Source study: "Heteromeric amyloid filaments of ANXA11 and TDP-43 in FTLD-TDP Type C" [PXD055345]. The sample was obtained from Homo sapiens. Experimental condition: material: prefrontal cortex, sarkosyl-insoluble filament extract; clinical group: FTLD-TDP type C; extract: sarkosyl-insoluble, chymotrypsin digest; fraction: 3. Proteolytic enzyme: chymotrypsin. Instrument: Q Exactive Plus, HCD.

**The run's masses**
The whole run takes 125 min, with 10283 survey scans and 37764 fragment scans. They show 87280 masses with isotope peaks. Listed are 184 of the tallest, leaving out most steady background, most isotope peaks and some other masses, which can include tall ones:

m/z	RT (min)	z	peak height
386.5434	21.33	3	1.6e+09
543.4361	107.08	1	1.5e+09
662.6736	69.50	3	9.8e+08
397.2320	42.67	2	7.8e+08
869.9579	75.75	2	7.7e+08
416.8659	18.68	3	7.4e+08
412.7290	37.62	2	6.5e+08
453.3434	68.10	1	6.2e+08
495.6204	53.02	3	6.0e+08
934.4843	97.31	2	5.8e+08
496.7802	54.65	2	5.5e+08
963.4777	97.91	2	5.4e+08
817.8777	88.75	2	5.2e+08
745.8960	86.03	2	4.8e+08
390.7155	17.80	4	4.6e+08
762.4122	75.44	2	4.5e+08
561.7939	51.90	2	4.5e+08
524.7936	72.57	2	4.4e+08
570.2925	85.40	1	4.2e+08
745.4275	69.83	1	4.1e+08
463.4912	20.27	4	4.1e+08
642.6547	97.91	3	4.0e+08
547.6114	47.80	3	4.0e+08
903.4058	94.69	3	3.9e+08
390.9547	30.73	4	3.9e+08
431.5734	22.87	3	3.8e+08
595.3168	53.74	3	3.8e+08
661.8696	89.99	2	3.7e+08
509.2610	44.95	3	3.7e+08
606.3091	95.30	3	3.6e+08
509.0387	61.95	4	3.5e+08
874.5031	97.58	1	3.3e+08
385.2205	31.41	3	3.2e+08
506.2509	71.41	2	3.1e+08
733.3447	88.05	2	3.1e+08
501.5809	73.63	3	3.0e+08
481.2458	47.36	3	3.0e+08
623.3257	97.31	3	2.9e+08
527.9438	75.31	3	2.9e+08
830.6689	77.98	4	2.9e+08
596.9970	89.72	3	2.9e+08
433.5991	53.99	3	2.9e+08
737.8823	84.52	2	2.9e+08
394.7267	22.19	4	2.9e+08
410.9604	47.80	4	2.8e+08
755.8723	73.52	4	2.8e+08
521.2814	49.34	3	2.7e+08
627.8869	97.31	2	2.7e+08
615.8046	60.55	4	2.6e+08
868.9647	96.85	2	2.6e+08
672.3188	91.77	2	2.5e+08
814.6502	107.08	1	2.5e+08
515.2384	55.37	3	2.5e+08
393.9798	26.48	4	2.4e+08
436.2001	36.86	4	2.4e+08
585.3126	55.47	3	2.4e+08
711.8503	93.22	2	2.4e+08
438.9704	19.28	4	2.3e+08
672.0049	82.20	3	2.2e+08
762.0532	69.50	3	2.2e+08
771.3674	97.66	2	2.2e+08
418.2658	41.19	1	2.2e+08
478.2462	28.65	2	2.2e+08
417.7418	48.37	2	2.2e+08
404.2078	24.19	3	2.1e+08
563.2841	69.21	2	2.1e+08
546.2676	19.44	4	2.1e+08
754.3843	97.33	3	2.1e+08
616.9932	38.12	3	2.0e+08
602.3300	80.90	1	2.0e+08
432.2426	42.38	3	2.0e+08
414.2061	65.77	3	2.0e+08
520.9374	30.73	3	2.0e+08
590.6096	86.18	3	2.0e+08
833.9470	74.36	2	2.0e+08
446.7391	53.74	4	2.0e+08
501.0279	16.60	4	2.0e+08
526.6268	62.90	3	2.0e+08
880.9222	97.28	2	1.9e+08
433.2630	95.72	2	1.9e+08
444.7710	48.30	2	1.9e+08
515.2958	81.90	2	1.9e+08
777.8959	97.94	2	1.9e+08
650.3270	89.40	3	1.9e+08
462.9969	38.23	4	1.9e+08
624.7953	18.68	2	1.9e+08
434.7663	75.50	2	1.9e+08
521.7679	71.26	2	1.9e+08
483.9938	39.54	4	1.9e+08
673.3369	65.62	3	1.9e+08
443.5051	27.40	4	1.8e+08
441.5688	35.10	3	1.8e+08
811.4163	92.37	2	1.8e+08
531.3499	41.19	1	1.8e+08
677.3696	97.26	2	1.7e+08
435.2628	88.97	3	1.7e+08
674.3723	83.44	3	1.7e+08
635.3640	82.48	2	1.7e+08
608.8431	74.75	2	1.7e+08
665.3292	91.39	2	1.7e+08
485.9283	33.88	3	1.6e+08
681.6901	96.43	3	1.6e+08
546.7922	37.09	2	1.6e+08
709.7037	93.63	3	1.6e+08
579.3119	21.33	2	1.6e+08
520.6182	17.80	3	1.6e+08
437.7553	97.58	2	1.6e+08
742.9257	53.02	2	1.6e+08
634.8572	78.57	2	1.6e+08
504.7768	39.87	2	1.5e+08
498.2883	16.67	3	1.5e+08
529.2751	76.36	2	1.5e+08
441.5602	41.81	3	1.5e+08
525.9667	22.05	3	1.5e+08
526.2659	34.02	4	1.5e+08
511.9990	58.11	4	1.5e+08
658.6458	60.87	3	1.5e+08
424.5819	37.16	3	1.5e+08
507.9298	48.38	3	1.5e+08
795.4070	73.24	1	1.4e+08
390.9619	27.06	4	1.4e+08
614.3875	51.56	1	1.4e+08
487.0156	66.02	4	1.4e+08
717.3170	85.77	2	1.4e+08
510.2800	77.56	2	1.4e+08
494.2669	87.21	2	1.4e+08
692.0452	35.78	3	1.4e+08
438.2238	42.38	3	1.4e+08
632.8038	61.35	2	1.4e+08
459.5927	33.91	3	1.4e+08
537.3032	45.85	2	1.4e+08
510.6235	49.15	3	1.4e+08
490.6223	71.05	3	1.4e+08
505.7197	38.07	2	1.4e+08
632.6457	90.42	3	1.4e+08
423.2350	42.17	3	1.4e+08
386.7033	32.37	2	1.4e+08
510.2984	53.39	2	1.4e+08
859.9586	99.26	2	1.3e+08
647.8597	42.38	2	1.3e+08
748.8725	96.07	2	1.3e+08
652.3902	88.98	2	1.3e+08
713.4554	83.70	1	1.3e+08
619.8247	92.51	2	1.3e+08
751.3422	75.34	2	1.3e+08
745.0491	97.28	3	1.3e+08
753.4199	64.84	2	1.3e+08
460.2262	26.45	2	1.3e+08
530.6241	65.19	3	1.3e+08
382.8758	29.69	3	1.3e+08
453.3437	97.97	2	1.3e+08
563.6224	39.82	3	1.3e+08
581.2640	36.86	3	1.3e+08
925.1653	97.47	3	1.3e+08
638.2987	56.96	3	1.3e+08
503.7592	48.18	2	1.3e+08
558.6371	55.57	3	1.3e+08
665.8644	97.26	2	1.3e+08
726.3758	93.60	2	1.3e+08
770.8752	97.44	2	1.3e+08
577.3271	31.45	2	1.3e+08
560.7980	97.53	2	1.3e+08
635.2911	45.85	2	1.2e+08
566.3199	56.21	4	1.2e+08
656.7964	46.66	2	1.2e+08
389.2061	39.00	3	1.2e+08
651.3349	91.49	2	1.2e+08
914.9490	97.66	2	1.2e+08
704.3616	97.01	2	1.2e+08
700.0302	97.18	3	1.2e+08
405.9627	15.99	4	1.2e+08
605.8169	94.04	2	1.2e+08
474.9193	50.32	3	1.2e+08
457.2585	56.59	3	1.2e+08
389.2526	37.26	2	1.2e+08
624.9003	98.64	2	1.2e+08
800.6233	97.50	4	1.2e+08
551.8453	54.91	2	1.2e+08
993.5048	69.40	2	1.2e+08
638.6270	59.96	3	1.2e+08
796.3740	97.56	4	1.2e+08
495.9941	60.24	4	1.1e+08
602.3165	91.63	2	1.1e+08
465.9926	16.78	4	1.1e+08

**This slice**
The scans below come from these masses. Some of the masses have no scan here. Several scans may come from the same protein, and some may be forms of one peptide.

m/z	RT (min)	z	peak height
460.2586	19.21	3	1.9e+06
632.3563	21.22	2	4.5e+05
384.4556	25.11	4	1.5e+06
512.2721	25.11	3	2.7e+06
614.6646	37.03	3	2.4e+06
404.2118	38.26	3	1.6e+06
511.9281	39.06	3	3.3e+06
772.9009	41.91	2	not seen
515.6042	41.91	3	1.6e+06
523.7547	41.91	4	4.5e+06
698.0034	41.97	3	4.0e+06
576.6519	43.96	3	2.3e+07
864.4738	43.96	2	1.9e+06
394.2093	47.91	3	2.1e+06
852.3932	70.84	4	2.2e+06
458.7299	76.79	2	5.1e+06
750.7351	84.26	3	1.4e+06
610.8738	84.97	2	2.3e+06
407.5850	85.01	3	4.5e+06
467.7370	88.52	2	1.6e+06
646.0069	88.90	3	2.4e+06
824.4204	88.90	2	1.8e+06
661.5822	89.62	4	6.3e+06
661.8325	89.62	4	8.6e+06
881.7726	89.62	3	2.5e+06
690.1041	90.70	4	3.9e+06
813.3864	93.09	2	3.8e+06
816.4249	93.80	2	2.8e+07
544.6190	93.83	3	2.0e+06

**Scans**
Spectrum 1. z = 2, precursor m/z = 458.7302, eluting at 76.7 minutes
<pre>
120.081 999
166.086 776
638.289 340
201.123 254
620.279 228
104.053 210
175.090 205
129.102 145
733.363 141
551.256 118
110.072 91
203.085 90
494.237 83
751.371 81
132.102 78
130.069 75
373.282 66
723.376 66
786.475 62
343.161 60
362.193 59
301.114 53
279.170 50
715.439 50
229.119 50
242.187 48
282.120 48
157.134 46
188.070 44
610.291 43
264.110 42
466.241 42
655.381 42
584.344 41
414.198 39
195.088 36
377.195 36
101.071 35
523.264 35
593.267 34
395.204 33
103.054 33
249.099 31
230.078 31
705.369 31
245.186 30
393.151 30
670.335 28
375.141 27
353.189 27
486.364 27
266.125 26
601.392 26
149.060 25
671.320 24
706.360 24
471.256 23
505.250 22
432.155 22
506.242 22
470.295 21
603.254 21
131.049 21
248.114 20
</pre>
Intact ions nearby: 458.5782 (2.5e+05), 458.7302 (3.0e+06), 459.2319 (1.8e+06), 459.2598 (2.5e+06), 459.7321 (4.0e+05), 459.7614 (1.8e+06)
Rank 1: DLQHGSLF - confident
Protein: L-lactate dehydrogenase A chain (LDHA, P00338) (or a close relative)
Marked peaks:
ion	m/z
y1	166.086
y2	279.170
b2	229.119
b4	494.237
b5	551.256
b6	638.289
b7	751.371
y6-H2O	670.335
y6-NH3	671.320
b6-H2O	620.279
b7-H2O	733.363
a2	201.123
a4	466.241
a5	523.264
a6	610.291
a7	723.376
internal HG	195.088
internal HGS-H2O	264.110
internal QH	266.125
internal HGS	282.120
internal HGSL	395.204
immonium Q	101.071
immonium H	110.072
immonium F	120.081

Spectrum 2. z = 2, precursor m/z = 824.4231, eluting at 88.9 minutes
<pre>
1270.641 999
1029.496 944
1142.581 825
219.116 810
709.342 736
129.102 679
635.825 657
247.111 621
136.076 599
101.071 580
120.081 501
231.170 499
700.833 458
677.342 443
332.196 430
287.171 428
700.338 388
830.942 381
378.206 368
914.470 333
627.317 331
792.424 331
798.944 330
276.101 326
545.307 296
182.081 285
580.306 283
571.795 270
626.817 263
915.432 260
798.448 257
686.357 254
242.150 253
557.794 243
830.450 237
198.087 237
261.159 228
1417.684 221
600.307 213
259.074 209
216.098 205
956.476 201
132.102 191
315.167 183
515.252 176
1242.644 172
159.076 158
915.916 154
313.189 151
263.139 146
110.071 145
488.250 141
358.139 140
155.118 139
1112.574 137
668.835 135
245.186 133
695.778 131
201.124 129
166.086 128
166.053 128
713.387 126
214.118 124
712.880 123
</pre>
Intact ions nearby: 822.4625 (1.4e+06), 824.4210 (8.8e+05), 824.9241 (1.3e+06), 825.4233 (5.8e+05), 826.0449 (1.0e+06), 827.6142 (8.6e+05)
Rank 1: ASGVNTRIDDLQM[Oxidation]VL - confident
Protein: V-type proton ATPase 116 kDa subunit a 1 (ATP6V0A1, Q93050)
Marked peaks:
ion	m/z
y1	132.102
y2	231.170
y3	378.206
b2	159.076
b3	216.098
b4	315.167
b7	686.357
b9	914.470
b10	1029.496
b10++	515.252
b11	1142.581
b11++	571.795
b12	1270.641
b12++	635.825
b13	1417.684
b13++	709.342
b3-H2O	198.087
b12-H2O++	626.817
b13-H2O++	700.338
b13-NH3++	700.833
a4	287.171
a12	1242.644
precursor-CH4SO++	792.424
internal VN	214.118
internal M[Oxidation]V-CO	219.116
internal LQ	242.150
internal M[Oxidation]V	247.111
internal QM[Oxidation]	276.101
immonium Q	101.071
b12-H2O++ isotope	627.317

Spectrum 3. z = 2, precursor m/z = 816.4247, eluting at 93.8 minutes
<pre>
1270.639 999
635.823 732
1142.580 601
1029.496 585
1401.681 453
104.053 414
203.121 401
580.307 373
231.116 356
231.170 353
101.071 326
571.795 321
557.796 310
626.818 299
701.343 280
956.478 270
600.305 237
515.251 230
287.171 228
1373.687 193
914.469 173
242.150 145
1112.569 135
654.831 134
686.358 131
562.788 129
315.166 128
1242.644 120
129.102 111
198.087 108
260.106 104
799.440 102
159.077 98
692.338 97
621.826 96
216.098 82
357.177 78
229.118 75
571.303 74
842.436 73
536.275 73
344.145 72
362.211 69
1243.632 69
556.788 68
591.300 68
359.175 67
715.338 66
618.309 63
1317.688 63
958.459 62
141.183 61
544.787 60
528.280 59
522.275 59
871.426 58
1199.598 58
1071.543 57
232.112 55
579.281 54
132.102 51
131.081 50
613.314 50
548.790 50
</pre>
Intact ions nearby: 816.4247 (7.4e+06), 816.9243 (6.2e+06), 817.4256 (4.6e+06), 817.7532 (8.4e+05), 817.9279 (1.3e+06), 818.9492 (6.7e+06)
Relative to scan 2, this peptide measures about 16.00 Da lighter. Shared peaks include that scan's b10, b10++, b11, b11++, b12, b12++, y1 and y2. Shifted by that mass, divided by the ion's charge: scan 2's b13 to 1401.681, b13++ to 701.343, y3 to 362.211.
Rank 1: ASGVNTRIDDLQMVL - confident
Protein: V-type proton ATPase 116 kDa subunit a 1 (ATP6V0A1, Q93050)
Marked peaks:
ion	m/z
y1	132.102
y2	231.170
y3	362.211
y11	1317.688
b2	159.077
b3	216.098
b4	315.166
b7	686.358
b8	799.440
b9	914.469
b10	1029.496
b10++	515.251
b11	1142.580
b11++	571.795
b12	1270.639
b12++	635.823
b13	1401.681
b13++	701.343
b3-H2O	198.087
b11-H2O++	562.788
b12-H2O++	626.818
b13-H2O++	692.338
a2	131.081
a4	287.171
a12	1242.644
a13	1373.687
internal MV-CO	203.121
internal ID	229.118
internal MV	231.116
internal QM-CO	232.112
internal LQ	242.150
internal QM	260.106
internal IDD	344.145
internal DLQ	357.177
internal QMV	359.175
immonium Q	101.071
immonium M	104.053

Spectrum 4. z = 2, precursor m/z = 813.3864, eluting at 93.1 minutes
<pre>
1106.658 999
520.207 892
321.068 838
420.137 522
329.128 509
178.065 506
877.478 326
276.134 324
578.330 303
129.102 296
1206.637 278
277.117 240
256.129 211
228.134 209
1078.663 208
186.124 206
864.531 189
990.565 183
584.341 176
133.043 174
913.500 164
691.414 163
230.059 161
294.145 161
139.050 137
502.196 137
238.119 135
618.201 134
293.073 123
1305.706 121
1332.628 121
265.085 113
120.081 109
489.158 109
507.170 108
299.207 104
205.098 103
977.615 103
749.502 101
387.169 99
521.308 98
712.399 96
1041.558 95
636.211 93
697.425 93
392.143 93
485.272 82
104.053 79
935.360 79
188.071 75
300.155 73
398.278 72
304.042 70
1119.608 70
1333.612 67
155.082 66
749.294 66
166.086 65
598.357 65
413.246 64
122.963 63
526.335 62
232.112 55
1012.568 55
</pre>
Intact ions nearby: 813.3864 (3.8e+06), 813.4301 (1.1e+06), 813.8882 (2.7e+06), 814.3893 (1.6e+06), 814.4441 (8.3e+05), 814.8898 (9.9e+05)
Rank 1: C[Carbamidomethyl]C[Carbamidomethyl]VSELGELGKVQF - confident
Protein: V-type proton ATPase 116 kDa subunit a 1 (ATP6V0A1, Q93050)
Marked peaks:
ion	m/z
y1	166.086
y2	294.145
y4	521.308
y5	578.330
y6	691.414
y8	877.478
y9	990.565
y10	1119.608
y11	1206.637
y12	1305.706
b2	321.068
b3	420.137
b4	507.170
b5	636.211
b6	749.294
b8	935.360
b12	1332.628
y2-H2O	276.134
y2-NH3	277.117
b4-H2O	489.158
b5-H2O	618.201
a1	133.043
a2	293.073
a3	392.143
internal LGK	299.207
internal ELG	300.155
internal LGKV	398.278
immonium F	120.081

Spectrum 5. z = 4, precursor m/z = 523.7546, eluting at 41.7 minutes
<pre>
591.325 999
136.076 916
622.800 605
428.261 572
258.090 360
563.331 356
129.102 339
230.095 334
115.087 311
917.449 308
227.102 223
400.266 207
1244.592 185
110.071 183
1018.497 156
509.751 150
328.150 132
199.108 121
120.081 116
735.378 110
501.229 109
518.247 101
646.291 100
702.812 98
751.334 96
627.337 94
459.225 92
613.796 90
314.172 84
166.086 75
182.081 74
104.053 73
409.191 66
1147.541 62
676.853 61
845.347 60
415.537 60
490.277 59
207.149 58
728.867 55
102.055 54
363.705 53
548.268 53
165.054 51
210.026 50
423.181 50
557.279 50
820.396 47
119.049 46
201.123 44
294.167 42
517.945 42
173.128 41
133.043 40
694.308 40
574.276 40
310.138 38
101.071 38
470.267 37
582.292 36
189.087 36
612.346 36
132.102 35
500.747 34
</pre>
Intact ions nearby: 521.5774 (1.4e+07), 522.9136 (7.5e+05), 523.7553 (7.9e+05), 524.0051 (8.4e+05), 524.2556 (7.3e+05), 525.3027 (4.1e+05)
Rank 1: RASLYPC[Carbamidomethyl]PETPQERKEM - confident
Protein: V-type proton ATPase 116 kDa subunit a 1 (ATP6V0A1, Q93050)
Marked peaks:
ion	m/z
y6	820.396
y7	917.449
y7++	459.225
y8	1018.497
y8++	509.751
y9	1147.541
y9++	574.276
y10	1244.592
y10++	622.800
y10+++	415.537
y11++	702.812
y12++	751.334
y12+++	501.229
b4	428.261
b5	591.325
y8-H2O++	500.747
y10-H2O++	613.796
y11-NH3++	694.308
a4	400.266
a5	563.331
internal SL-CO	173.128
internal TP	199.108
internal SL	201.123
internal PE	227.102
internal PC[Carbamidomethyl]-CO	230.095
internal PC[Carbamidomethyl]	258.090
internal PET-H2O	310.138
internal PET	328.150
immonium Q	101.071
immonium E	102.055
immonium M	104.053
immonium C(cam)	133.043
immonium Y	136.076

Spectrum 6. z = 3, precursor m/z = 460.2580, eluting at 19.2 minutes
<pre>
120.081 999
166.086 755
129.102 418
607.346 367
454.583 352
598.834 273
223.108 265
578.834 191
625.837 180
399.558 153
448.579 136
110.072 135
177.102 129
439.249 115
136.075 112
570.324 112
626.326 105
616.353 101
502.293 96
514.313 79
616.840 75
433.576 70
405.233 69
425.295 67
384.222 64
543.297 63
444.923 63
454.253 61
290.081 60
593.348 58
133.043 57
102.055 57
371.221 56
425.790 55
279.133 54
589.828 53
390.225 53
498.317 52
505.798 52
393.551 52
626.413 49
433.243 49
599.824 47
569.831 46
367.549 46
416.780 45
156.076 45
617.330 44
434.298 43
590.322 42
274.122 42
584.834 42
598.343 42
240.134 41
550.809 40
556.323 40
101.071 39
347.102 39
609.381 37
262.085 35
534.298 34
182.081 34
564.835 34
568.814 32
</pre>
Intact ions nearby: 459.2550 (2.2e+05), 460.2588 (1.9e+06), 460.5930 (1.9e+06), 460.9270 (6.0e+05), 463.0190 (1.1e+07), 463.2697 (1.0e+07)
Rank 1: KNRVKKIC[Carbamidomethyl]EGF - confident
Protein: V-type proton ATPase 116 kDa subunit a 1 (ATP6V0A1, Q93050)
Marked peaks:
ion	m/z
y1	166.086
y2	223.108
y9++	568.814
y10++	625.837
b4	498.317
b5	626.413
b7++	434.298
b8++	514.313
b9++	578.834
b10++	607.346
y10-NH3++	617.330
b5-NH3	609.381
b7-H2O++	425.295
b8-NH3++	505.798
b9-H2O++	569.831
b9-NH3++	570.324
b10-H2O++	598.343
b10-NH3++	598.834
precursor-H2O+++	454.253
precursor-NH3+++	454.583
internal C[Carbamidomethyl]E-CO	262.085
internal IC[Carbamidomethyl]	274.122
internal C[Carbamidomethyl]E	290.081
internal C[Carbamidomethyl]EG	347.102
immonium E	102.055
immonium F	120.081
immonium C(cam)	133.043

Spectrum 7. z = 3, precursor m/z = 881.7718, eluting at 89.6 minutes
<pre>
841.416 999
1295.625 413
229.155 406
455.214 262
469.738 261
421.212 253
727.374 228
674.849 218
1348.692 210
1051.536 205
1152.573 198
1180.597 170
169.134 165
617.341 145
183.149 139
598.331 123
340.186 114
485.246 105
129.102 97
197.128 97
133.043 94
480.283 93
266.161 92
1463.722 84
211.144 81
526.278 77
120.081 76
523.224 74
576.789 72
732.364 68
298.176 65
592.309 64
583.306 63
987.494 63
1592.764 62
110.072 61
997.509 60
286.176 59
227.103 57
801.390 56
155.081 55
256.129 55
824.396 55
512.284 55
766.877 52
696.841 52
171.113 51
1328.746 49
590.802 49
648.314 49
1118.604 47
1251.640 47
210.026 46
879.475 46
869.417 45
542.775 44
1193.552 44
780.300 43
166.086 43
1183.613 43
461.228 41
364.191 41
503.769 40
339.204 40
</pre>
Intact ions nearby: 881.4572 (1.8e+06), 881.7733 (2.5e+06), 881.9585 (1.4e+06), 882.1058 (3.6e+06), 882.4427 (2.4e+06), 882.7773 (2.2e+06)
Rank 1: RQAEIENPLEDPVTGDYVHKSVF - confident
Protein: V-type proton ATPase 116 kDa subunit a 1 (ATP6V0A1, Q93050)
Marked peaks:
ion	m/z
y1	166.086
y4	480.283
y5	617.341
y7	879.475
y10	1152.573
y10++	576.789
y11	1251.640
y12	1348.692
y12++	674.849
y13	1463.722
y13++	732.364
b4	485.246
b5	598.331
b6	727.374
b6++	364.191
b7	841.416
b7++	421.212
b8++	469.738
b9++	526.278
b10	1180.597
b10++	590.802
b11	1295.625
b11++	648.314
b12++	696.841
b7-NH3	824.396
b8-NH3++	461.228
internal PV-CO	169.134
internal PL-CO	183.149
internal PV	197.128
internal PL	211.144
internal HK	266.161
internal PVT	298.176
internal PLE	340.186
internal PLED	455.214
immonium H	110.072
immonium F	120.081

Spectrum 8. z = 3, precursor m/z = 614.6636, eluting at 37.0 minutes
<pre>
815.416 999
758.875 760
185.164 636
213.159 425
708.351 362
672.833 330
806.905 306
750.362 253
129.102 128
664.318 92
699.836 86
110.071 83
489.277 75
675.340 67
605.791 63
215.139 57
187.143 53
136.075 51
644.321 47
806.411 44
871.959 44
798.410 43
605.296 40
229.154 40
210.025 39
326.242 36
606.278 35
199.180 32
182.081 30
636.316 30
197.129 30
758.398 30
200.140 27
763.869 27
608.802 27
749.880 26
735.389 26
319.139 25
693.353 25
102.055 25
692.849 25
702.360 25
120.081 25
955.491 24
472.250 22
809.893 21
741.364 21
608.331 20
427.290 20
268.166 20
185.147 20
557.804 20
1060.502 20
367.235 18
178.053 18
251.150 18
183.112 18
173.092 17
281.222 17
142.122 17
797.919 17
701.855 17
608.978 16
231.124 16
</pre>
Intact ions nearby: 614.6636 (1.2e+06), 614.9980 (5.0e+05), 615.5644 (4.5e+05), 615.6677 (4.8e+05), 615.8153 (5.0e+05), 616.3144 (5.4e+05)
Rank 1: VIITAGARQQEGESRLN - confident
Protein: L-lactate dehydrogenase A chain (LDHA, P00338)
Marked peaks:
ion	m/z
y4	489.277
y6	675.340
y9	1060.502
y10++	608.802
y11++	644.321
y12++	672.833
y13++	708.351
y14++	758.875
y15++	815.416
y16++	871.959
b2	213.159
b3	326.242
b4	427.290
y4-NH3	472.250
y12-NH3++	664.318
y13-NH3++	699.836
y14-NH3++	750.362
y15-H2O++	806.411
y15-NH3++	806.905
a2	185.164
internal TA	173.092
internal IT-CO	187.143
internal IT-H2O	197.129
internal IT	215.139
immonium E	102.055

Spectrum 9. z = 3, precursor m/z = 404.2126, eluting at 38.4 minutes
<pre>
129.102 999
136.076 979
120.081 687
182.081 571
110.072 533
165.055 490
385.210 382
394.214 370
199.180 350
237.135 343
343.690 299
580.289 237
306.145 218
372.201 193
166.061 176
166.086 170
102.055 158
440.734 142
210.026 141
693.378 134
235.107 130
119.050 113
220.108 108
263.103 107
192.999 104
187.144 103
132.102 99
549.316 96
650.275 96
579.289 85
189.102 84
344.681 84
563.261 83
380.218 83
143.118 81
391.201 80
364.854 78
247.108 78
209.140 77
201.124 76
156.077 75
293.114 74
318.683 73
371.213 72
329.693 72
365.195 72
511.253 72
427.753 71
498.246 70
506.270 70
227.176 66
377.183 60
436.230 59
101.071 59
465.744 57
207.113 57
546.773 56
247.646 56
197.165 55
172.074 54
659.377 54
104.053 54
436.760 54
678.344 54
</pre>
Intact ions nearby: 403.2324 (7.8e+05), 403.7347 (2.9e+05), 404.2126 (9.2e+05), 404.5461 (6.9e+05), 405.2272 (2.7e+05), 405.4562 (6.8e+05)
Rank 1: VHQAIHTIEY - confident
Protein: V-type proton ATPase 116 kDa subunit a 1 (ATP6V0A1, Q93050) (or a close relative)
Marked peaks:
ion	m/z
y1	182.081
b2	237.135
b3	365.195
b4	436.230
b5	549.316
b6++	343.690
b7++	394.214
y2-H2O	293.114
b7-H2O++	385.210
b9-H2O++	506.270
a2	209.140
immonium Q	101.071
immonium E	102.055
immonium H	110.072
immonium Y	136.076

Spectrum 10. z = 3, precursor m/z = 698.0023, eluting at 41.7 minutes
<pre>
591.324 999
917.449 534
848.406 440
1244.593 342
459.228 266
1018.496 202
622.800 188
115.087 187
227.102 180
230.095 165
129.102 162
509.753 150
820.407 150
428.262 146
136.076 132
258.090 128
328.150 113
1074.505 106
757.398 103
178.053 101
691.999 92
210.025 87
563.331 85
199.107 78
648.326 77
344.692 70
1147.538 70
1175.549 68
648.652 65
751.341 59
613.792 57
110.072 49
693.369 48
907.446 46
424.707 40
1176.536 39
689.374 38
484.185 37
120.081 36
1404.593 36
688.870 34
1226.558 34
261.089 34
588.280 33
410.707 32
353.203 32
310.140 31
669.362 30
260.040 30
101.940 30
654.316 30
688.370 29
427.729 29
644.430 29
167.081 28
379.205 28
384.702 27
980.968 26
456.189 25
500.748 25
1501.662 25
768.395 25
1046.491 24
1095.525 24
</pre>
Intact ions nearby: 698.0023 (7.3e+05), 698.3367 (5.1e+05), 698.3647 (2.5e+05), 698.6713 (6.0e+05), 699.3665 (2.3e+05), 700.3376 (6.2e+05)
Same neutral mass as scan 5, at another charge and at about the same time. The peaks in common include that scan's y7, y7++, y8, y8++, y9, y10, y10++ and y12++.
Rank 1: RASLYPC[Carbamidomethyl]PETPQERKEM - confident
Protein: V-type proton ATPase 116 kDa subunit a 1 (ATP6V0A1, Q93050)
Marked peaks:
ion	m/z
y6++	410.707
y7	917.449
y7++	459.228
y8	1018.496
y8++	509.753
y9	1147.538
y10	1244.593
y10++	622.800
y12	1501.662
y12++	751.341
b4	428.262
b5	591.324
b6++	344.692
b7	848.406
b7++	424.707
b9	1074.505
b10	1175.549
b10++	588.280
b15++	907.446
y2-H2O	261.089
y8-H2O++	500.748
y10-H2O++	613.792
a5	563.331
a7	820.407
precursor-H2O+++	691.999
internal TP	199.107
internal PE	227.102
internal PC[Carbamidomethyl]-CO	230.095
internal PC[Carbamidomethyl]	258.090
internal PET-H2O	310.140
internal PET	328.150
internal PC[Carbamidomethyl]PE	484.185
internal PQERKE	768.395
immonium Y	136.076

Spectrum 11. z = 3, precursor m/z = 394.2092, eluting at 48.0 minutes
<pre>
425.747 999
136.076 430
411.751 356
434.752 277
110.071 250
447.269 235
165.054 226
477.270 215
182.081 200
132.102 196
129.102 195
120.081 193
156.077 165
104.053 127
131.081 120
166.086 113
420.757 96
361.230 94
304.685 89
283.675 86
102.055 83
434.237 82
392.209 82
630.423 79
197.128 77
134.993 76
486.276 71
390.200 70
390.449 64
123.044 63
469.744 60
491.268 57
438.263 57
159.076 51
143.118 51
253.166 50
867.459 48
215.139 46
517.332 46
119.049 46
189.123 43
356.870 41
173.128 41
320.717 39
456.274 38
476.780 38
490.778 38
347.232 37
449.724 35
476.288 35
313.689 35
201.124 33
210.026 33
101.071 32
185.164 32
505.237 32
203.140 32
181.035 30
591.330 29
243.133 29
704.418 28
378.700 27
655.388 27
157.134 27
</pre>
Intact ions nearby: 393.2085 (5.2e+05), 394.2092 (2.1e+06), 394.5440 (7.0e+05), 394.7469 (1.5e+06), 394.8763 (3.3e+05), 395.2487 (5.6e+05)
Rank 1: EIARRLEMY - confident
Protein: FERM, ARHGEF and pleckstrin domain-containing protein 1 (FARP1, Q9Y4F1)
Marked peaks:
ion	m/z
y1	182.081
y7++	469.744
b2	243.133
b5++	313.689
b7++	434.752
b5-H2O++	304.685
b6-H2O++	361.230
b7-H2O++	425.747
b8-H2O++	491.268
a1	102.055
a2	215.139
immonium M	104.053
immonium Y	136.076

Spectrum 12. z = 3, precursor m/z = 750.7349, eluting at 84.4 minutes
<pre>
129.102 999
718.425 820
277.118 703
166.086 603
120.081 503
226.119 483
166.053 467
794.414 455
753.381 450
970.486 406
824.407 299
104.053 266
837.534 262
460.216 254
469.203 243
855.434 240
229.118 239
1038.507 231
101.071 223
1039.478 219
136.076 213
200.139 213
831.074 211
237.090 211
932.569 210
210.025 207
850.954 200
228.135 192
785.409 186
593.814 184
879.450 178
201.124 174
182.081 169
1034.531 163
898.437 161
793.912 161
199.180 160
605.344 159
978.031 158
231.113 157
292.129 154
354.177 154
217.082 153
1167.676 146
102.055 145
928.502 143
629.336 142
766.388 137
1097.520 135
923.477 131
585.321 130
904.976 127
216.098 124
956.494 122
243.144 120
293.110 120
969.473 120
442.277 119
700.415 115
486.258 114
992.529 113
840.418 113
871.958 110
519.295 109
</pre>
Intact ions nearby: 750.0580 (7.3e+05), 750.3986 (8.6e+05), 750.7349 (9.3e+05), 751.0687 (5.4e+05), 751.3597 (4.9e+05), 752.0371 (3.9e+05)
Rank 1: AKNKYIPQQDALEDKIVEF picked at isotope +1 - confident
Protein: FERM, ARHGEF and pleckstrin domain-containing protein 1 (FARP1, Q9Y4F1)
Marked peaks:
ion	m/z
y1	166.086
y7	879.450
y8	992.529
y13++	766.388
b2	200.139
b4	442.277
b5	605.344
b6	718.425
b10++	593.814
b11++	629.336
b15++	871.958
b16++	928.502
b17++	978.031
y2-H2O	277.118
b6-H2O	700.415
internal PQQ	354.177
internal PQQD	469.203
internal LEDK	486.258
internal NKYI	519.295
immonium Q	101.071
immonium E	102.055
immonium F	120.081
immonium Y	136.076

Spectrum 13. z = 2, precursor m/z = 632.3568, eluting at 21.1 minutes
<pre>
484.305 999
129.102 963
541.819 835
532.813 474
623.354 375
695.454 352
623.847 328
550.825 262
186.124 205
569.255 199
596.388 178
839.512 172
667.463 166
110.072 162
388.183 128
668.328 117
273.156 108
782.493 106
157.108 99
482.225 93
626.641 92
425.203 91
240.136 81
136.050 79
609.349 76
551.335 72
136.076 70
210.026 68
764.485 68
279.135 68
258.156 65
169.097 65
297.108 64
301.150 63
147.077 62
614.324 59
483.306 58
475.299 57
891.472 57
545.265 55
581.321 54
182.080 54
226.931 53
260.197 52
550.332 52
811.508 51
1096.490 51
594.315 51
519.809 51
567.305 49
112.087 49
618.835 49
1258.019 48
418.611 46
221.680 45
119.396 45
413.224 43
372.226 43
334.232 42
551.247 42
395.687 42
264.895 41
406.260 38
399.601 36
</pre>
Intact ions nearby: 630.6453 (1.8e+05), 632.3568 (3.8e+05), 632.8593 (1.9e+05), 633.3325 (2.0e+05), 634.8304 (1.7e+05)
Rank 1: RTPKIVSGKDY - confident
Protein: L-lactate dehydrogenase A chain (LDHA, P00338)
Marked peaks:
ion	m/z
y1	182.080
y2	297.108
y3	425.203
y4	482.225
y5	569.255
y6	668.328
b2	258.156
b4	483.306
b5	596.388
b6	695.454
b7	782.493
b8	839.512
b9++	484.305
b10++	541.819
y5-H2O	551.247
b7-H2O	764.485
b9-H2O++	475.299
b10-H2O++	532.813
a6	667.463
precursor-H2O++	623.354
precursor-NH3++	623.847
internal GK	186.124
internal SGK	273.156
internal GKD	301.150
internal VSGK	372.226
internal SGKD	388.183
immonium R-NH3	112.087
immonium Y	136.076

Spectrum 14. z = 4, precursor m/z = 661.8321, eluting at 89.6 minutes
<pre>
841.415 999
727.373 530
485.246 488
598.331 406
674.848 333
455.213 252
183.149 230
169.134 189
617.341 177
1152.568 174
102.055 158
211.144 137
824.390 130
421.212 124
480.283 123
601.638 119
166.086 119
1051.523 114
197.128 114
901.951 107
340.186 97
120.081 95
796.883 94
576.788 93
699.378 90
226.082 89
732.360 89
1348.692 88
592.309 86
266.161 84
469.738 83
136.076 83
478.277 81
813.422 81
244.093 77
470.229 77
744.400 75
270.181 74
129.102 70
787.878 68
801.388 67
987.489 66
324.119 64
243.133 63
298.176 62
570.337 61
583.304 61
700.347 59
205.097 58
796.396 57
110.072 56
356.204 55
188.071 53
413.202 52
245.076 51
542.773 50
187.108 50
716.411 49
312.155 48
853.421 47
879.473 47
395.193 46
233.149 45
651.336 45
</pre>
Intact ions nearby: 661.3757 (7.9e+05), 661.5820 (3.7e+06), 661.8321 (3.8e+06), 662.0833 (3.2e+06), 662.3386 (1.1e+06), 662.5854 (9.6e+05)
Rank 1: RQAEIENPLEDPVTGDYVHKSVF picked at isotope +1 - confident
Protein: V-type proton ATPase 116 kDa subunit a 1 (ATP6V0A1, Q93050)
Marked peaks:
ion	m/z
y1	166.086
y4	480.283
y5	617.341
y6	716.411
y7	879.473
y9	1051.523
y10	1152.568
y10++	576.788
y12	1348.692
y12++	674.848
y13++	732.360
y14++	796.883
y15++	853.421
y16++	901.951
y16+++	601.638
b3	356.204
b4	485.246
b5	598.331
b6	727.373
b7	841.415
b7++	421.212
b8++	469.738
y6-NH3	699.378
y14-H2O++	787.878
b7-NH3	824.390
a5	570.337
a7	813.422
internal PV-CO	169.134
internal PL-CO	183.149
internal SV	187.108
internal PV	197.128
internal PL	211.144
internal EN-H2O	226.082
internal EI	243.133
internal EN	244.093
internal ED	245.076
internal HK	266.161
internal PVT	298.176
internal DPV	312.155
internal PLE	340.186
internal DPVT	413.202
internal PLED	455.213
internal PLEDPV	651.336
immonium E	102.055
immonium H	110.072
immonium F	120.081
immonium Y	136.076

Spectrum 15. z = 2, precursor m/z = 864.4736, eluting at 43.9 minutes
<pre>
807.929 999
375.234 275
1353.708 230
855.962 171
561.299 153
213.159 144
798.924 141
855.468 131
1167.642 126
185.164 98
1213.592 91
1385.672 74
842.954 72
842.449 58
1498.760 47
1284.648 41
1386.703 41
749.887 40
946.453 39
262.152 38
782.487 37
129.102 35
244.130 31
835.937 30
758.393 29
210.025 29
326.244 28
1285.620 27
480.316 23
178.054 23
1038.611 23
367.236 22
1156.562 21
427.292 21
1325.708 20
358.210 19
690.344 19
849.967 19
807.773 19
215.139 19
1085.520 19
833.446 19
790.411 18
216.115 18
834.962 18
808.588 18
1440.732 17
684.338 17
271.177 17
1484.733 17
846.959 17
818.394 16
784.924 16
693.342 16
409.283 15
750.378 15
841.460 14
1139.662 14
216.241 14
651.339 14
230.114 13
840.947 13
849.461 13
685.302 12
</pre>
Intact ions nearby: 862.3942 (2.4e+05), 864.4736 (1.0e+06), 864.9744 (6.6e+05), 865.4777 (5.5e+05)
Against scan 8, this peptide measures about 114.04 Da lighter. The peaks in common include scan 8's b2, b3 and b4. Shifted by that mass, divided by the ion's charge: that scan's y4 to 375.234 (y3 here), y6 to 561.299 (y5 here), y9 to 946.453 (y8 here), y13++ to 651.339 (y12++ here), y15++ to 758.393 (y14++ here).
Rank 1: VIITAGARQQEGESRL - confident
Protein: L-lactate dehydrogenase A chain (LDHA, P00338)
Marked peaks:
ion	m/z
y3	375.234
y5	561.299
y6	690.344
y7	818.394
y8	946.453
y12++	651.339
y14++	758.393
b2	213.159
b3	326.244
b4	427.292
b8	782.487
b10	1038.611
b11	1167.642
b13	1353.708
b14	1440.732
b15++	798.924
y2-NH3	271.177
y3-NH3	358.210
y9-NH3	1085.520
y10-NH3	1156.562
y11-NH3	1213.592
y12-NH3	1284.648
y13-NH3	1385.672
y13-NH3++	693.342
y14-NH3	1498.760
y14-NH3++	749.887
b4-H2O	409.283
b5-H2O	480.316
b15-NH3++	790.411
a2	185.164
a13	1325.708
precursor-H2O++	855.468
precursor-NH3++	855.962
internal IT	215.139
internal TAG	230.114

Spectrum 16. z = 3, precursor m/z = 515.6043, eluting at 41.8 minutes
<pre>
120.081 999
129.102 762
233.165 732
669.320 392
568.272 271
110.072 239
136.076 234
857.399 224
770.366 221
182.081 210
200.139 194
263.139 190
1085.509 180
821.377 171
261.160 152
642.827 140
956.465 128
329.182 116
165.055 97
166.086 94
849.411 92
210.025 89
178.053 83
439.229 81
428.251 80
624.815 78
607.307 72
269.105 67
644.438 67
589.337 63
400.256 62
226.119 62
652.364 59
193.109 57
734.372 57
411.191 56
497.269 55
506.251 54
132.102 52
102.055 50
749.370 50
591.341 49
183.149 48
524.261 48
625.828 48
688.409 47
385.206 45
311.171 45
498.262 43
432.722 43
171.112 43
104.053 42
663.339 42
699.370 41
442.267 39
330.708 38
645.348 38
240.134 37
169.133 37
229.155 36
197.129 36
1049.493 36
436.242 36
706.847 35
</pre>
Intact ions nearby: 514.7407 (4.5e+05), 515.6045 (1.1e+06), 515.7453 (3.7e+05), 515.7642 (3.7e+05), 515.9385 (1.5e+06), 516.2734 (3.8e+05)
Rank 1: FIAKEVSTTERTY - confident
Protein: FERM, ARHGEF and pleckstrin domain-containing protein 1 (FARP1, Q9Y4F1)
Marked peaks:
ion	m/z
y1	182.081
y3	439.229
y4	568.272
y5	669.320
y6	770.366
y7	857.399
y8	956.465
y9	1085.509
y10++	607.307
y11++	642.827
y12++	699.370
b2	261.160
b5	589.337
a2	233.165
internal AK	200.139
internal AKE-H2O	311.171
internal AKE	329.182
internal AKEV	428.251
internal IAKE	442.267
immonium E	102.055
immonium F	120.081
immonium Y	136.076

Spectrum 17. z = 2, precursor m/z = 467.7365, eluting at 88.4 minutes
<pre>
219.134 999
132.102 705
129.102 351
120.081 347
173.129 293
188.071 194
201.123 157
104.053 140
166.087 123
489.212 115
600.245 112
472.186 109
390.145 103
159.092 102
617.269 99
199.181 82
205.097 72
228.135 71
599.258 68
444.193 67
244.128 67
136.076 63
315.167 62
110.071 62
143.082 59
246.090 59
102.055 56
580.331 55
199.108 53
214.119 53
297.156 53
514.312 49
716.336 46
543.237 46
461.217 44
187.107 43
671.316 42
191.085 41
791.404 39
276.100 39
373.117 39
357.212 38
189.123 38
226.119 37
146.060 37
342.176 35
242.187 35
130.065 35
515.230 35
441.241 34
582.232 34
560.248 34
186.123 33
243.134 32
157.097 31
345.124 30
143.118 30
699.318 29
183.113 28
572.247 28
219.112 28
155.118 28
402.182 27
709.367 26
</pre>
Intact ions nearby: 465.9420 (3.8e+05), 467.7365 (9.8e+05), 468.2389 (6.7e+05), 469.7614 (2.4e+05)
Rank 1: SGMNVAGVSL - confident
Protein: L-lactate dehydrogenase A chain (LDHA, P00338)
Marked peaks:
ion	m/z
y1	132.102
y2	219.134
b3	276.100
b4	390.145
b5	489.212
b6	560.248
b7	617.269
b8	716.336
y2-H2O	201.123
y4-H2O	357.212
b4-NH3	373.117
b5-NH3	472.186
b7-H2O	599.258
b7-NH3	600.245
b8-NH3	699.318
a5	461.217
internal GV-CO	129.102
internal GV	157.097
internal NV-CO	186.123
internal VS	187.107
internal NV	214.119
internal GVS-H2O	226.119
internal VAG	228.135
internal GVS	244.128
internal MN	246.090
internal AGVS	315.167
internal NVAG	342.176
internal GMNV	402.182
immonium M	104.053

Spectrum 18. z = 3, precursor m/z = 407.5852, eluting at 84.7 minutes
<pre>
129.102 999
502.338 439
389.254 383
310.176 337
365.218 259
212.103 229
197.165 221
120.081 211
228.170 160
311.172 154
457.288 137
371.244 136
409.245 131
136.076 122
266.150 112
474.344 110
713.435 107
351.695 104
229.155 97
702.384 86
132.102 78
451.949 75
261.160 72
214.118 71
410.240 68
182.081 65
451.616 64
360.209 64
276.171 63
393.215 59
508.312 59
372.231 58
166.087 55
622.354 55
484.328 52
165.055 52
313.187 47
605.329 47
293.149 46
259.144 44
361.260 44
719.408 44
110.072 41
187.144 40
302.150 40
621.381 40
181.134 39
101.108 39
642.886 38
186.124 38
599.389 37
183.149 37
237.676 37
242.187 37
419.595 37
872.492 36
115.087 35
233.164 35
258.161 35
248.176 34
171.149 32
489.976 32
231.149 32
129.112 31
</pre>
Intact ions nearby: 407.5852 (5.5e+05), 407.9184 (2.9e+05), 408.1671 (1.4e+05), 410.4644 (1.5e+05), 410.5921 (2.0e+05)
Rank 1: KFIIPNVVKY - confident
Protein: L-lactate dehydrogenase A chain (LDHA, P00338)
Marked peaks:
ion	m/z
y1	182.081
y2	310.176
y3	409.245
y4	508.312
y5	622.354
y6	719.408
y6++	360.209
b2	276.171
b3	389.254
b4	502.338
b5	599.389
b6	713.435
y2-NH3	293.149
y5-NH3	605.329
y6-NH3	702.384
y6-NH3++	351.695
b2-H2O	258.161
b2-NH3	259.144
b3-H2O	371.244
b3-NH3	372.231
b3-H2O++	186.124
b4-H2O	484.328
a1	101.108
a2	248.176
a3	361.260
a4	474.344
internal PN	212.103
internal NV	214.118
internal VK	228.170
internal FI-CO	233.164
internal FI	261.160
internal PNV	311.172
internal NVV	313.187
internal PNVV	410.240
immonium F	120.081
immonium Y	136.076

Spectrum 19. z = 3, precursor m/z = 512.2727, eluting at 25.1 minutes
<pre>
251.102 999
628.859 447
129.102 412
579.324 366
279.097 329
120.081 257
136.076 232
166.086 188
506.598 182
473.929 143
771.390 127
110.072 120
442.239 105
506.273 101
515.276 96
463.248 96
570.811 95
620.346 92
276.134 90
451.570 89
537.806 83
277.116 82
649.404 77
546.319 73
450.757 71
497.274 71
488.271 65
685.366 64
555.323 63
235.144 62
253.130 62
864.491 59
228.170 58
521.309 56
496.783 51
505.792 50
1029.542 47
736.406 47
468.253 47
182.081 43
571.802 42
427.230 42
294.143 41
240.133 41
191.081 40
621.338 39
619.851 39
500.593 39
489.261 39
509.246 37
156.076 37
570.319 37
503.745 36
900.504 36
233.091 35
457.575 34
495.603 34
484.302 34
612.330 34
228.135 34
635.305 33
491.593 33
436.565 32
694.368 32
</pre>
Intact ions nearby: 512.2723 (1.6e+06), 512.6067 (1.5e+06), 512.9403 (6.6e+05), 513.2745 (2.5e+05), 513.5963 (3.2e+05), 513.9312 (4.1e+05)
Rank 1: DYVKEGGHKKVQF - confident
Protein: FERM, ARHGEF and pleckstrin domain-containing protein 1 (FARP1, Q9Y4F1)
Marked peaks:
ion	m/z
y1	166.086
y2	294.143
y4	521.309
y5	649.404
y8	900.504
y8++	450.757
y9	1029.542
y9++	515.276
y10++	579.324
y11++	628.859
y12+++	473.929
b2	279.097
b5	635.305
b10++	571.802
b11++	621.338
b12++	685.366
y2-H2O	276.134
y2-NH3	277.116
y8-NH3++	442.239
y10-H2O++	570.319
y10-NH3++	570.811
y11-H2O++	619.851
y11-NH3++	620.346
b11-H2O++	612.330
a2	251.102
precursor-H2O+++	506.273
precursor-NH3+++	506.598
internal VQ	228.135
internal VK	228.170
immonium H	110.072
immonium F	120.081
immonium Y	136.076

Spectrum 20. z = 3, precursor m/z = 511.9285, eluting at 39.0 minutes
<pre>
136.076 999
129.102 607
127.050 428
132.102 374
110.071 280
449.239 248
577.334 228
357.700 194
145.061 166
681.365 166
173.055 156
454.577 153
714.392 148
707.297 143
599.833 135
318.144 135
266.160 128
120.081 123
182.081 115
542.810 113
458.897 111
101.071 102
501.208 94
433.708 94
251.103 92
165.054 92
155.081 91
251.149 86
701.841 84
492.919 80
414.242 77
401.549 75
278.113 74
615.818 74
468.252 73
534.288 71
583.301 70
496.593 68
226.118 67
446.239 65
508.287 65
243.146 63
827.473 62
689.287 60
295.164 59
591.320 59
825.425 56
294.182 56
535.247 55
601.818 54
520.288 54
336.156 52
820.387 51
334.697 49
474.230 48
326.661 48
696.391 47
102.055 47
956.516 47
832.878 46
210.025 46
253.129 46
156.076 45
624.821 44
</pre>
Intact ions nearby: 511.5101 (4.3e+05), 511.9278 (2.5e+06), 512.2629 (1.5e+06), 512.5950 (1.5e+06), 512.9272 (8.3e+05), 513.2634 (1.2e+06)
Rank 1: GDYNKEIHKPGYL - confident
Protein: Radixin (RDX, P35241)
Marked peaks:
ion	m/z
y1	132.102
y2	295.164
y4	449.239
y5	577.334
y6	714.392
y6++	357.700
y7	827.473
y7++	414.242
y8	956.516
y9++	542.810
y10++	599.833
y11++	681.365
y11+++	454.577
y12+++	492.919
b2	173.055
b6	707.297
b7	820.387
b12++	701.841
y10-NH3++	591.320
b6-H2O	689.287
a2	145.061
internal PG	155.081
internal NK	243.146
internal IH	251.149
internal HK	266.160
internal YN	278.113
internal PGY	318.144
internal KPGY	446.239
internal KEIH	508.287
internal YNKE	535.247
immonium E	102.055
immonium H	110.071
immonium Y	136.076

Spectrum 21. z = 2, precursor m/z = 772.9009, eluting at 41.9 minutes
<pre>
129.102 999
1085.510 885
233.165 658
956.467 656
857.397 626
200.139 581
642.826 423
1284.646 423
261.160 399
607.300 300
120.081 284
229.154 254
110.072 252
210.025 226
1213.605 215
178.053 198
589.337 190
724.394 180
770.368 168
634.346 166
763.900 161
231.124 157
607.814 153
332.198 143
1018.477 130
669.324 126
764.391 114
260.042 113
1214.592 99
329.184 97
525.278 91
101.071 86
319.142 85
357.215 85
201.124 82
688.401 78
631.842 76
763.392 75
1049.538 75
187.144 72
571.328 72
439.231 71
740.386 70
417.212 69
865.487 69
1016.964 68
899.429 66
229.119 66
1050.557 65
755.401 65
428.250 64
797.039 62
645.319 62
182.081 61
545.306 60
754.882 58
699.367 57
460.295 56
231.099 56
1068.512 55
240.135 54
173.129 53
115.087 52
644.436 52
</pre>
The same neutral mass as scan 16, at another charge and at about the same time. Recurring here: that scan's y5, y6, y7, y8, y9, y10++, y11++ and y12++.
Rank 1: FIAKEVSTTERTY - confident
Protein: FERM, ARHGEF and pleckstrin domain-containing protein 1 (FARP1, Q9Y4F1)
Marked peaks:
ion	m/z
y1	182.081
y3	439.231
y5	669.324
y6	770.368
y7	857.397
y8	956.467
y9	1085.510
y10	1213.605
y10++	607.300
y11	1284.646
y11++	642.826
y12++	699.367
b2	261.160
b3	332.198
b4	460.295
b5	589.337
b6	688.401
b11++	631.842
b5-H2O	571.328
a2	233.165
precursor-H2O++	763.900
precursor-NH3++	764.391
internal AK	200.139
internal EV-CO	201.124
internal EV	229.119
internal TE	231.099
internal AKE	329.184
internal KEV	357.215
internal AKEV	428.250
immonium F	120.081

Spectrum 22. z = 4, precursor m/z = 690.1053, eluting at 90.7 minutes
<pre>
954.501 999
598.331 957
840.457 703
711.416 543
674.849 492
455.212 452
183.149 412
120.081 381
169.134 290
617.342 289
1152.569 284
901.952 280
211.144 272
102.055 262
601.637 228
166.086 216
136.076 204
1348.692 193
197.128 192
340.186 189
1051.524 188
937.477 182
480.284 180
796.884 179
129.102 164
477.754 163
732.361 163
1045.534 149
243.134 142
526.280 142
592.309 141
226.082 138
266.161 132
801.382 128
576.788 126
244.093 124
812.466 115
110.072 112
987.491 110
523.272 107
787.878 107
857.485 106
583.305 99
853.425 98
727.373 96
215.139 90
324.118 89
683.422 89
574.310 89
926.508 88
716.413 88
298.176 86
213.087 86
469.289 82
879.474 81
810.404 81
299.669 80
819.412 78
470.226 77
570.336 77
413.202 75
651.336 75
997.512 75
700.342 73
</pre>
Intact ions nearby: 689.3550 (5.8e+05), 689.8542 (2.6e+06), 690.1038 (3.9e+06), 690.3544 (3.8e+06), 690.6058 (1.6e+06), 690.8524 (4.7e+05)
Rank 1: LRQAEIENPLEDPVTGDYVHKSVF picked at isotope +1 - confident
Protein: V-type proton ATPase 116 kDa subunit a 1 (ATP6V0A1, Q93050)
Marked peaks:
ion	m/z
y1	166.086
y4	480.284
y5	617.342
y6	716.413
y7	879.474
y9	1051.524
y10	1152.569
y10++	576.788
y12	1348.692
y12++	674.849
y13++	732.361
y14++	796.884
y16++	901.952
y16+++	601.637
b4	469.289
b5	598.331
b5++	299.669
b6	711.416
b7	840.457
b8	954.501
b8++	477.754
b9++	526.280
y14-H2O++	787.878
b8-NH3	937.477
b10-NH3++	574.310
a5	570.336
a6	683.422
a7	812.466
a8	926.508
internal PV-CO	169.134
internal PL-CO	183.149
internal PV	197.128
internal PL	211.144
internal DP	213.087
internal EI-CO	215.139
internal EN-H2O	226.082
internal EI	243.134
internal EN	244.093
internal HK	266.161
internal PVT	298.176
internal PLE	340.186
internal DPVT	413.202
internal PLED	455.212
internal PVTGD	470.226
internal PLEDPV	651.336
immonium E	102.055
immonium H	110.072
immonium F	120.081
immonium Y	136.076

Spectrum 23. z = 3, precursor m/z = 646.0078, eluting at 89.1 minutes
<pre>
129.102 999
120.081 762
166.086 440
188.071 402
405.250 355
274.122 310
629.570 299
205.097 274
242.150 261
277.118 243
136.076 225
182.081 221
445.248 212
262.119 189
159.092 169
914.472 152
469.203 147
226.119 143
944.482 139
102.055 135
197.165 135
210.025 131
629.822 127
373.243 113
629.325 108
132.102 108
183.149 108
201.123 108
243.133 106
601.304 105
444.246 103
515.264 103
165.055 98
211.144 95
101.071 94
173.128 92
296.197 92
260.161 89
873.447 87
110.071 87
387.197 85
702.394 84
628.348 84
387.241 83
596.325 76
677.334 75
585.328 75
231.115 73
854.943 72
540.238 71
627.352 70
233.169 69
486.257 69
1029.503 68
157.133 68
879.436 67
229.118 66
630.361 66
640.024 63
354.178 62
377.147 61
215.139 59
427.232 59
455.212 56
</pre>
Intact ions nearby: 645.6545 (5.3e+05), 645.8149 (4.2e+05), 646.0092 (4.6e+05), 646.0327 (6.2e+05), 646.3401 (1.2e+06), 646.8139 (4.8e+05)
Rank 1: KYIPQQDALEDKIVEF - fairly confident
Protein: FERM, ARHGEF and pleckstrin domain-containing protein 1 (FARP1, Q9Y4F1)
Marked peaks:
ion	m/z
y1	166.086
b3	405.250
b5	630.361
b7	873.447
b8	944.482
y2-H2O	277.118
b3-H2O	387.241
internal PQQ	354.178
internal PQQD	469.203
internal LEDK	486.257
internal PQQDA	540.238
immonium Q	101.071
immonium E	102.055
immonium F	120.081
immonium Y	136.076

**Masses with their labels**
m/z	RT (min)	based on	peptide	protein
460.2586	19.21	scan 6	KNRVKKIC[Carbamidomethyl]EGF	ATP6V0A1
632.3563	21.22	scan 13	RTPKIVSGKDY	LDHA
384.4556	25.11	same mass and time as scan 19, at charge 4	DYVKEGGHKKVQF	FARP1
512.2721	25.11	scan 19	DYVKEGGHKKVQF	FARP1
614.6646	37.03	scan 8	VIITAGARQQEGESRLN	LDHA
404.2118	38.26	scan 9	VHQAIHTIEY	ATP6V0A1 (or a close relative)
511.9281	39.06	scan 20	GDYNKEIHKPGYL	RDX
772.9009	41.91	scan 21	FIAKEVSTTERTY	FARP1
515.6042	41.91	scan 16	FIAKEVSTTERTY	FARP1
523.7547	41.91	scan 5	RASLYPC[Carbamidomethyl]PETPQERKEM	ATP6V0A1
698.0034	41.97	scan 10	RASLYPC[Carbamidomethyl]PETPQERKEM	ATP6V0A1
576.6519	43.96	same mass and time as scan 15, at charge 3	VIITAGARQQEGESRL	LDHA
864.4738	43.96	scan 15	VIITAGARQQEGESRL	LDHA
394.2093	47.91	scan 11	EIARRLEMY	FARP1
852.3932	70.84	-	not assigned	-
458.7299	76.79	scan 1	DLQHGSLF	LDHA (or a close relative)
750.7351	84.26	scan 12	AKNKYIPQQDALEDKIVEF picked at isotope +1	FARP1
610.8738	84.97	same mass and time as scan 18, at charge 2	KFIIPNVVKY	LDHA
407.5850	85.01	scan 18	KFIIPNVVKY	LDHA
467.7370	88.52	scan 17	SGMNVAGVSL	LDHA
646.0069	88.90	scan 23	KYIPQQDALEDKIVEF	FARP1
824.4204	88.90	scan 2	ASGVNTRIDDLQM[Oxidation]VL	ATP6V0A1
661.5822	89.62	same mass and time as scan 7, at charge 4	RQAEIENPLEDPVTGDYVHKSVF	ATP6V0A1
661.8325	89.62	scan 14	RQAEIENPLEDPVTGDYVHKSVF picked at isotope +1	ATP6V0A1
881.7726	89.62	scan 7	RQAEIENPLEDPVTGDYVHKSVF	ATP6V0A1
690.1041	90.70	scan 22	LRQAEIENPLEDPVTGDYVHKSVF picked at isotope +1	ATP6V0A1
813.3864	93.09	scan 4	C[Carbamidomethyl]C[Carbamidomethyl]VSELGELGKVQF	ATP6V0A1
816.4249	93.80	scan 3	ASGVNTRIDDLQMVL	ATP6V0A1
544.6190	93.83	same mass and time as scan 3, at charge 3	ASGVNTRIDDLQMVL	ATP6V0A1

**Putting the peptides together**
- Scans 1, 8, 13, 15, 17 and 18: 6 peptides of L-lactate dehydrogenase A chain (LDHA, P00338). These scans cover residues 64-71, 73-83, 92-108, 118-127 and 202-211 of its 332 residues. 1 of the peptides could also come from a close relative.
- Scans 2, 3, 4, 5, 6, 7, 9, 10, 14 and 22: 7 peptides of V-type proton ATPase 116 kDa subunit a 1 (ATP6V0A1, Q93050). These scans cover residues 24-37, 197-220, 230-272 and 718-727 of its 837 residues. 1 of the peptides could also come from a close relative.
- Scans 11, 12, 16, 19, 21 and 23: 5 peptides of FERM, ARHGEF and pleckstrin domain-containing protein 1 (FARP1, Q9Y4F1). These scans cover residues 181-199, 217-225, 349-361 and 543-555 of its 1045 residues.